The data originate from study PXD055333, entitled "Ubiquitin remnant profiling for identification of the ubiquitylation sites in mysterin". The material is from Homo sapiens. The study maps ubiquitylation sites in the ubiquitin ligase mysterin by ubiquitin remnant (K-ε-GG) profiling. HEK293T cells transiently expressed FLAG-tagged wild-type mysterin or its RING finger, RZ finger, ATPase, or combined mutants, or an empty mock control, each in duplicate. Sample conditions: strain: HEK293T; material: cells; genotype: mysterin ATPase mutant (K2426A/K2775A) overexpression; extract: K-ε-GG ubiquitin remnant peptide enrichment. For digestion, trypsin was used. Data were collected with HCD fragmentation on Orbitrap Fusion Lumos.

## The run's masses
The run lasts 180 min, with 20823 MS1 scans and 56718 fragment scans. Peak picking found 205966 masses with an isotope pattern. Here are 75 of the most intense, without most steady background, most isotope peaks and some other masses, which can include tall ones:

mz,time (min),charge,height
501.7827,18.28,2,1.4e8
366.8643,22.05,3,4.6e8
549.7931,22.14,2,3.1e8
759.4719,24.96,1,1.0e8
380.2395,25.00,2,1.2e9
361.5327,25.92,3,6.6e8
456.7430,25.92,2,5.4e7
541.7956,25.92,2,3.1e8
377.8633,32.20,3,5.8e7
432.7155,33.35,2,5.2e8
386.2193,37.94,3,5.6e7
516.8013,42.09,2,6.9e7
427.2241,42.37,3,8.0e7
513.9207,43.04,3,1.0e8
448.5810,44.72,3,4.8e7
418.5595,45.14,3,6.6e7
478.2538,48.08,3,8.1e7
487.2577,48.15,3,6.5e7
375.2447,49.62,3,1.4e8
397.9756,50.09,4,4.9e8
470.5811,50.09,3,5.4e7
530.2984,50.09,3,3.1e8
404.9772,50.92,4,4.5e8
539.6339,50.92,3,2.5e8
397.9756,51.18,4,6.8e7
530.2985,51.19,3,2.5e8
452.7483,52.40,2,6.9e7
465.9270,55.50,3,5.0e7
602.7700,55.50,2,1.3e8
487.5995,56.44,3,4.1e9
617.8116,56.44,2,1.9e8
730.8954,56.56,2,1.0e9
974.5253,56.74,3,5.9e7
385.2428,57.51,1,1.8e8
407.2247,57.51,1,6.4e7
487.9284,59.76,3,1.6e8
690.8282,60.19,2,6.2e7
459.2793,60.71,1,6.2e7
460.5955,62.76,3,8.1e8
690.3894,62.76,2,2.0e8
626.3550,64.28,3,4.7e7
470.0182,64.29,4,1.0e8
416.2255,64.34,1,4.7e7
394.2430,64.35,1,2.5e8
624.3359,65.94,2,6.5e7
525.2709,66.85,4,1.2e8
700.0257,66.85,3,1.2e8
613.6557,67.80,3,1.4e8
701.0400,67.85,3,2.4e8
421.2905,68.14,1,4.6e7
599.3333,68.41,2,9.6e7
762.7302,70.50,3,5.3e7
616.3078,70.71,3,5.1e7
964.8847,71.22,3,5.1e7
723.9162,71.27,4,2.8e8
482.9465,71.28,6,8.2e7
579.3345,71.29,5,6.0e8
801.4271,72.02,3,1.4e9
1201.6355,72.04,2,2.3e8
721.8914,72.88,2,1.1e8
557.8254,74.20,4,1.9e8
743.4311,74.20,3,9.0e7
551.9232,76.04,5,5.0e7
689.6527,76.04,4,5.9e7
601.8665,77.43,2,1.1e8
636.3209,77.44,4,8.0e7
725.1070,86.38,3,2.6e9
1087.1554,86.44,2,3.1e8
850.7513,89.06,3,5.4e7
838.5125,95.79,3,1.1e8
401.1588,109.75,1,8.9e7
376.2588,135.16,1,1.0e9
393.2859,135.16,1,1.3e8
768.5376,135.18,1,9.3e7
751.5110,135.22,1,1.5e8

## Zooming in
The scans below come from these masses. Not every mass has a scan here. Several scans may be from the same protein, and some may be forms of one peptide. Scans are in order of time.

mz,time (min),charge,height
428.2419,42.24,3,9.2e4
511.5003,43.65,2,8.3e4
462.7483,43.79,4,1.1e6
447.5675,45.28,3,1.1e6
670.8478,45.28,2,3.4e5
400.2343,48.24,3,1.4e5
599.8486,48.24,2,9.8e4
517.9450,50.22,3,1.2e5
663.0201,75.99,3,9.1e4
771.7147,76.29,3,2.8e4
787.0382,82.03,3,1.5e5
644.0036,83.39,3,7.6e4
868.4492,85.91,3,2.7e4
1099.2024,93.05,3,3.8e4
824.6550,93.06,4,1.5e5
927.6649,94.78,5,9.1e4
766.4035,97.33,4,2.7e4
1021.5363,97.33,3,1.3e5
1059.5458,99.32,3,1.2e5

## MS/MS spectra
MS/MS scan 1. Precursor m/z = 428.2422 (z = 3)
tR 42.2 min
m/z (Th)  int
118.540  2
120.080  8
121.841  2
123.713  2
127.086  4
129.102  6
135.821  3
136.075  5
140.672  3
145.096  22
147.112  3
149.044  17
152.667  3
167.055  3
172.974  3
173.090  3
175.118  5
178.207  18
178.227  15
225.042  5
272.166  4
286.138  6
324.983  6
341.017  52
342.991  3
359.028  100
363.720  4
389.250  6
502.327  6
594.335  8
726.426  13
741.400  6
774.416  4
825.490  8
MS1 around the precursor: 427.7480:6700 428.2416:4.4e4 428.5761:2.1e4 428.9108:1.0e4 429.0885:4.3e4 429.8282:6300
Candidates:
- TADGIVSHLK(+114.04)K | 99%
From: Protein disulfide-isomerase A3 (PDIA3, P30101)
Ions assigned: y1 +K (147.11), y2 +K(+114.04) (389.25), y3 +L (502.33), y5 +SH (726.43), y5++ (363.72), y6 +V (825.49), b2 +TA (173.09), y1-H2O (129.10), a2 (145.10)

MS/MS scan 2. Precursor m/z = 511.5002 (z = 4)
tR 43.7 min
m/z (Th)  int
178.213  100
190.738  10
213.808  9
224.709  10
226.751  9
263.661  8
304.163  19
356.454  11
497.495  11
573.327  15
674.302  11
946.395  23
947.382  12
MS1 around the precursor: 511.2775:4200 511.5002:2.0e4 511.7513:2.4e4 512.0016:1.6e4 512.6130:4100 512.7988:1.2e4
Candidates:
- K(+114.04)IKDPDASKPEDWDER | 25%
- KIK(+114.04)DPDASKPEDWDER | 15%
- KIKDPDASK(+114.04)PEDWDER | 15%
These differ only in where the modification sits.
From: Calreticulin (CALR, P27797), if the peptide is right
Ions assigned (best match): y2 +ER (304.16), y7 (946.40), y11++ (674.30)

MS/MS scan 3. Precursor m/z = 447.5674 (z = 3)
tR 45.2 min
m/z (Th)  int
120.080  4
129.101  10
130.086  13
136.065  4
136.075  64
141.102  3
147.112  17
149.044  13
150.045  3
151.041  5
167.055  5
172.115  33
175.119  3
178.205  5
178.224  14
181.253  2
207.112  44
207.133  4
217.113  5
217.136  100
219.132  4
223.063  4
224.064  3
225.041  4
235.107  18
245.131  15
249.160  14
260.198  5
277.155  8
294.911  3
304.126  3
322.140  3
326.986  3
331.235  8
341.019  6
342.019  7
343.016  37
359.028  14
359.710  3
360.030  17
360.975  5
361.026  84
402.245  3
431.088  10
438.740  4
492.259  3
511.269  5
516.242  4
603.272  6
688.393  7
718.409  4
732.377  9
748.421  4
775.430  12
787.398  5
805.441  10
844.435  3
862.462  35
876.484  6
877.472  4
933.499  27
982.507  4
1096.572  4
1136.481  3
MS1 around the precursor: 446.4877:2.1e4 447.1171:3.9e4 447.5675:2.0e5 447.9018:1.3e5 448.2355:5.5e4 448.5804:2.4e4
Candidates:
- MIYASSK(+114.04)DAIK | 99%
From: Cofilin-1 (CFL1, P23528) (or a close relative)
Ions assigned: y1 +K (147.11), y2 +I (260.20), y3 +A (331.24), y5 +K(+114.04)D (688.39), y6 +S (775.43), y7 +S (862.46), y8 +A (933.50), y9 +Y (1096.57), b2 +MI (245.13), y1-H2O (129.10), y1-NH3 (130.09), a2 (217.14), int YAS (322.14), int SK(+114.04)DA (516.24), imm. Y (136.08)

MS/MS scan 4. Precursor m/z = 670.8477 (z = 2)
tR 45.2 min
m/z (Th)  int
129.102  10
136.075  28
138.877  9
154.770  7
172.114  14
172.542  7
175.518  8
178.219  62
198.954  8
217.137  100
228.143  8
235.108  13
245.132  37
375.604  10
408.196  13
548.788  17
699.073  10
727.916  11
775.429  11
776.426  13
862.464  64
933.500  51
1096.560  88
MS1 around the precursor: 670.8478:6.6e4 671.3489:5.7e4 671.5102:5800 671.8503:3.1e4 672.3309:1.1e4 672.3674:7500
Same neutral mass as scan 3, in a different charge state and at about the same time. Shared peaks include scan 3's b2, y6, y7, y8 and y9.
Candidates:
- MIYASSK(+114.04)DAIK | 80%
- MIYASSKDAIK(+114.04) | 5%
These differ only in where the modification sits.
From: Cofilin-1 (CFL1, P23528) (or a close relative)
Ions assigned (best match): y6 (775.43), y7 +S (862.46), y8 +A (933.50), y9 +Y (1096.56), y9++ (548.79), b2 +MI (245.13), b3 +Y (408.20), y1-H2O (129.10), a2 (217.14), int YA (235.11), imm. Y (136.08)

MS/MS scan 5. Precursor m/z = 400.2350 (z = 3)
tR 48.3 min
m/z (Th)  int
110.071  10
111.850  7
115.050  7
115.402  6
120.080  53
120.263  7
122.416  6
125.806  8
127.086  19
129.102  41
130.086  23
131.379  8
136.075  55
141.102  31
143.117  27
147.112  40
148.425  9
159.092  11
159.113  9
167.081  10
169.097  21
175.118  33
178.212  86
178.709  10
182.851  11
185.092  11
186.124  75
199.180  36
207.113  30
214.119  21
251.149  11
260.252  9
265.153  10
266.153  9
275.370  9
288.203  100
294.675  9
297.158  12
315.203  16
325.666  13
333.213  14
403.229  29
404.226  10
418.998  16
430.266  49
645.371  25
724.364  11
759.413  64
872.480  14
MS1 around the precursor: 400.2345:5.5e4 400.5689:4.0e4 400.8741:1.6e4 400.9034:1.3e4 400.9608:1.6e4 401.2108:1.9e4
Candidates:
- NVLINK(+114.04)DIR | 99%
From: Calreticulin (CALR, P27797)
Ions assigned: y1 +R (175.12), y2 +I (288.20), y3 +D (403.23), y4 +K(+114.04) (645.37), y5 +N (759.41), y6 +I (872.48), b2 +NV (214.12), a2 (186.12)

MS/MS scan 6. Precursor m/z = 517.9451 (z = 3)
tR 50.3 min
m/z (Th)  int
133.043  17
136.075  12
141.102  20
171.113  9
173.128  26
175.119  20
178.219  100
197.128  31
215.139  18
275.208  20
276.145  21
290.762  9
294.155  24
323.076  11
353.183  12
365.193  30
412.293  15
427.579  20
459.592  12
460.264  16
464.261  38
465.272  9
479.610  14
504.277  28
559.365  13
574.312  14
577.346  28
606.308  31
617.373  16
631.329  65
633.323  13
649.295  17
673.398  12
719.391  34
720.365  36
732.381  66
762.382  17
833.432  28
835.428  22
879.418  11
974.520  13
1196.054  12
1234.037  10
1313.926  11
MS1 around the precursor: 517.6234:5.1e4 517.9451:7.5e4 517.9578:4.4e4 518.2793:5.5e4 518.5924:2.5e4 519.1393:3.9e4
Candidates:
- KAVLFC(+57.02)LSEDKK(+114.04) | 60%
- KAVLFC(+57.02)LSEDK(+114.04)K | 40%
These differ only in where the modification sits.
From: Cofilin-1 (CFL1, P23528)
Ions assigned (best match): y3 +DKK(+114.04) (504.28), y4 +E (633.32), y5 +S (720.37), y6 +L (833.43), b4 (412.29), b5 +F (559.37), b6 +C(+57.02) (719.39), b8++ +LS (460.26), b3-H2O++ (141.10), imm. C(cam) (133.04)

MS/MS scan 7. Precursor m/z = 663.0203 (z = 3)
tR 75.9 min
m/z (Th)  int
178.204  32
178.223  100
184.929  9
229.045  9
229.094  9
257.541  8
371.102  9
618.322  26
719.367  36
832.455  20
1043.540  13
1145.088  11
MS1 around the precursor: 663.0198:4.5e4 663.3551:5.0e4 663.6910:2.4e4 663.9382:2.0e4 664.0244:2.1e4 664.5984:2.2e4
Candidates:
- NNELK(+114.04)DTLILTTGDIGR | 90%
From: Serine/threonine-protein kinase ATR (ATR, Q13535)
Ions assigned: y6 (618.32), y7 +T (719.37), y8 +L (832.46), b2 +NN (229.09)

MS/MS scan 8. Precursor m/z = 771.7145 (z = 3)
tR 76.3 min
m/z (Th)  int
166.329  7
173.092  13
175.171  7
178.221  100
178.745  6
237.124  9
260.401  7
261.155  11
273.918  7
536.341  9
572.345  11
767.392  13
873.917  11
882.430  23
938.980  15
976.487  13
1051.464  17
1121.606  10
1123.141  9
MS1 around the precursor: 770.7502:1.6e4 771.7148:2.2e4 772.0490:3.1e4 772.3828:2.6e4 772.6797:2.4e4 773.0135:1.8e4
Candidates:
- TATYITELANALSYC(+57.02)HSK(+114.04)R | 90%
From: Aurora kinase A (AURKA, O14965)
Ions assigned: y7 (1051.46), y12++ (767.39), y14++ +TE (882.43), y15++ +I (938.98), b2 +TA (173.09), y14-NH3++ (873.92)

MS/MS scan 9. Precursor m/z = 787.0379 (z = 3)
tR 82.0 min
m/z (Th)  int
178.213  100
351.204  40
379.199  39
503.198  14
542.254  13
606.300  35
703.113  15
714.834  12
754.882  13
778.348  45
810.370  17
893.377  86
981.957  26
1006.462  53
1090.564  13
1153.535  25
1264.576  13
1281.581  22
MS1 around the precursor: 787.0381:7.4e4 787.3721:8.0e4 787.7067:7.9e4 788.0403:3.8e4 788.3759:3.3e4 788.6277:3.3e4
Candidates:
- EPAVYFK(+114.04)EQFLDGDGWTSR | 90%
From: Calreticulin (CALR, P27797)
Ions assigned: y5 (606.30), y7 +GD (778.35), y8 +D (893.38), y9 +L (1006.46), y10 +F (1153.54), y11 +Q (1281.58), y15++ (981.96), y11-NH3 (1264.58), b4-H2O (379.20), b5-H2O (542.25)

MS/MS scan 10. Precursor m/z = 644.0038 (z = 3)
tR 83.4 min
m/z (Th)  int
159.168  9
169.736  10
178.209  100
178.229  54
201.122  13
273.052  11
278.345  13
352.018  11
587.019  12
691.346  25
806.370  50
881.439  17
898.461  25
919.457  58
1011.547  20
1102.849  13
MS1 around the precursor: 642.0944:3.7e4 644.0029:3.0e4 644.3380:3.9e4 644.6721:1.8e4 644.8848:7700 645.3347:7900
Candidates:
- DLK(+114.04)AENLLLDADMNIK | 90%
From: Serine/threonine-protein kinase MARK2 (MARK2, Q7KZI7) (or a close relative)
Ions assigned: y6 (691.35), y7 +D (806.37), y8 +L (919.46), b7 (898.46), b8 +L (1011.55), b7-NH3 (881.44), a2 (201.12)

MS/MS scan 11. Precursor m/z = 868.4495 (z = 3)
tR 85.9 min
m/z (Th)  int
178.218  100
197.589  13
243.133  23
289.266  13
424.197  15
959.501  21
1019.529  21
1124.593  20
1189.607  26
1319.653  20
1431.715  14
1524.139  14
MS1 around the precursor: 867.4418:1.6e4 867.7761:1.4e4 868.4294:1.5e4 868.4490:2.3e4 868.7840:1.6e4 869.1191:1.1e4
Candidates:
- ELLMAQGLSASALEGLK(+114.04)TEEGSVR | 60%
From: Kinesin-like protein KIF1C (KIF1C, O43896), if the peptide is right
Ions assigned: y8 (1019.53), y10 +GL (1189.61), y18++ (959.50), b2 +EL (243.13)

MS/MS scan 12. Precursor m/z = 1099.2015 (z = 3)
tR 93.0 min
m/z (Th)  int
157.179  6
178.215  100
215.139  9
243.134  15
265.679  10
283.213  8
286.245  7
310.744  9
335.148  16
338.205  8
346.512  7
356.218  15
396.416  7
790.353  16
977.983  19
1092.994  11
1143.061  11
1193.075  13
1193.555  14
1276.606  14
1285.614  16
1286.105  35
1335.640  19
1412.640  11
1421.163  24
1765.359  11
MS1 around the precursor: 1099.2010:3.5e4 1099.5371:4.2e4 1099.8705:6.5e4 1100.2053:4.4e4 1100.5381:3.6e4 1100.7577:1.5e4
Candidates:
- EILVGDVGQTVDDPYATFVK(+114.04)MLPDKDC(+57.02)R | 90%
From: Cofilin-1 (CFL1, P23528)
Ions assigned: y2 +C(+57.02)R (335.15), y6 (790.35), y9 +K(+114.04)ML (1276.61), y15++ (977.98), y17++ +DD (1092.99), y19++ +TV (1193.08), y21++ +GQ (1285.61), y24++ +GDV (1421.16), b2 +EI (243.13), b3 +L (356.22), y24-NH3++ (1412.64), b3-H2O (338.21), a2 (215.14), y21++ isotope (1286.11)

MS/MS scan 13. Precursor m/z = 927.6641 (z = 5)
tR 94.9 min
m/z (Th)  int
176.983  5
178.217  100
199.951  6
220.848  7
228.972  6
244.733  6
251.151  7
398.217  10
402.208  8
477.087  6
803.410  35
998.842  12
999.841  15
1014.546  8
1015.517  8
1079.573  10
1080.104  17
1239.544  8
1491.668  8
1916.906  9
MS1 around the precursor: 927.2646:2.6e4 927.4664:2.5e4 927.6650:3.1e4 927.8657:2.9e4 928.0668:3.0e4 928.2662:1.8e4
Candidates: none found

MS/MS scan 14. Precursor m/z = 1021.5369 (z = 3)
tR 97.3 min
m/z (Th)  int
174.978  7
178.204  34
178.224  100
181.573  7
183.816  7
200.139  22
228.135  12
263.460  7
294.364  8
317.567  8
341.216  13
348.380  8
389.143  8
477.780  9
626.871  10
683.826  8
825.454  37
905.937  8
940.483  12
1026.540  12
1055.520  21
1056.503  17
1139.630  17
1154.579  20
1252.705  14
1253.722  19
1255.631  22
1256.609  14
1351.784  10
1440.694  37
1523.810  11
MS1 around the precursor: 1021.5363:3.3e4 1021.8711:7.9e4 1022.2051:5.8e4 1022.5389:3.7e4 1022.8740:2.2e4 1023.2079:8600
Candidates:
- NIILEEGKEILVGDVGQTVDDPYATFVK | 90%
From: Cofilin-1 (CFL1, P23528)
Ions assigned: y7 (825.45), y8 +D (940.48), y9 +D (1055.52), y10 +V (1154.58), y11 +T (1255.63), y13 +GQ (1440.69), y17++ (905.94), b2 +NI (228.14), b3 +I (341.22), b9 (1026.54), b10 +I (1139.63), b11 +L (1252.71), b11++ (626.87), b12 +V (1351.78), b14 +GD (1523.81), y12-NH3++ (683.83), a2 (200.14)

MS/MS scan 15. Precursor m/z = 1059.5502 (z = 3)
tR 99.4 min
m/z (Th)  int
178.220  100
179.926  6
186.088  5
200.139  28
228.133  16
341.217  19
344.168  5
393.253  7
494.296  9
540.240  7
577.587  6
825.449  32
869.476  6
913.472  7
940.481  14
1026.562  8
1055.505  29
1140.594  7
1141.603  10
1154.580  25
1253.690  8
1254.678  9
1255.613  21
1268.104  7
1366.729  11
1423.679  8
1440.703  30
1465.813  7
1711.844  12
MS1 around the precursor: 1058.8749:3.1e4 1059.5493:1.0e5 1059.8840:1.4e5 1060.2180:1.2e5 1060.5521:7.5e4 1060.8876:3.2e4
Relative to scan 14, the neutral mass is about 114.04 Da heavier. The peaks in common include that scan's b2, b3, y7, y8, y9, y10, y11 and y13. Shifted by that mass: scan 14's b9 to 1140.59, b10 to 1253.69, b12 to 1465.81.
Candidates:
- NIILEEGK(+114.04)EILVGDVGQTVDDPYATFVK | 90%
From: Cofilin-1 (CFL1, P23528)
Ions assigned: y3 +FVK (393.25), y4 +T (494.30), y7 +PYA (825.45), y8 +D (940.48), y9 +D (1055.51), y10 +V (1154.58), y11 +T (1255.61), y13 +GQ (1440.70), y16 +GDV (1711.84), b2 +NI (228.13), b3 +I (341.22), b9 (1140.59), b10 +I (1253.69), b12 +LV (1465.81), y13-NH3 (1423.68), a2 (200.14), int GQ (186.09)

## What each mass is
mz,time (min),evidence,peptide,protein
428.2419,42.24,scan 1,TADGIVSHLK(+114.04)K,PDIA3
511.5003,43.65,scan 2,K(+114.04)IKDPDASKPEDWDER (only a guess),"CALR, if the peptide is right"
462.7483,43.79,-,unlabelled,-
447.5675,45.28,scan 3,MIYASSK(+114.04)DAIK,CFL1 (or a close relative)
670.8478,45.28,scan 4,MIYASSK(+114.04)DAIK (site uncertain),CFL1 (or a close relative)
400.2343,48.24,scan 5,NVLINK(+114.04)DIR,CALR
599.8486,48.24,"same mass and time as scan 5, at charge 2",NVLINK(+114.04)DIR,CALR
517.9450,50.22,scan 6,KAVLFC(+57.02)LSEDKK(+114.04) (site uncertain),CFL1
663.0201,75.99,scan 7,NNELK(+114.04)DTLILTTGDIGR,ATR
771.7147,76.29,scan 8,TATYITELANALSYC(+57.02)HSK(+114.04)R,AURKA
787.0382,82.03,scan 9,EPAVYFK(+114.04)EQFLDGDGWTSR,CALR
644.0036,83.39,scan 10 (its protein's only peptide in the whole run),DLK(+114.04)AENLLLDADMNIK,MARK2 (or a close relative) (rests on one peptide)
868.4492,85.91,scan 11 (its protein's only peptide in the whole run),ELLMAQGLSASALEGLK(+114.04)TEEGSVR (uncertain),"KIF1C, if the peptide is right (rests on one peptide)"
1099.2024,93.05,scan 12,EILVGDVGQTVDDPYATFVK(+114.04)MLPDKDC(+57.02)R,CFL1
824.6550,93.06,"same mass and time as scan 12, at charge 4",EILVGDVGQTVDDPYATFVK(+114.04)MLPDKDC(+57.02)R,CFL1
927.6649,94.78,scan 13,unlabelled,-
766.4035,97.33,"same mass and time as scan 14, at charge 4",NIILEEGKEILVGDVGQTVDDPYATFVK,CFL1
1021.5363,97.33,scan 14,NIILEEGKEILVGDVGQTVDDPYATFVK,CFL1
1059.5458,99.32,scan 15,NIILEEGK(+114.04)EILVGDVGQTVDDPYATFVK,CFL1

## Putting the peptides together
- Scans 3, 4, 6, 12, 14 and 15: 4 peptides of Cofilin-1 (CFL1, P23528). These scans cover residues 34-81 and 115-125 of its 166 residues. 1 of the peptides could also come from a close relative.
- Scans 5 and 9: 2 peptides of Calreticulin (CALR, P27797). These scans cover residues 18-36 and 154-162 of its 417 residues. Scan 2 may belong here too.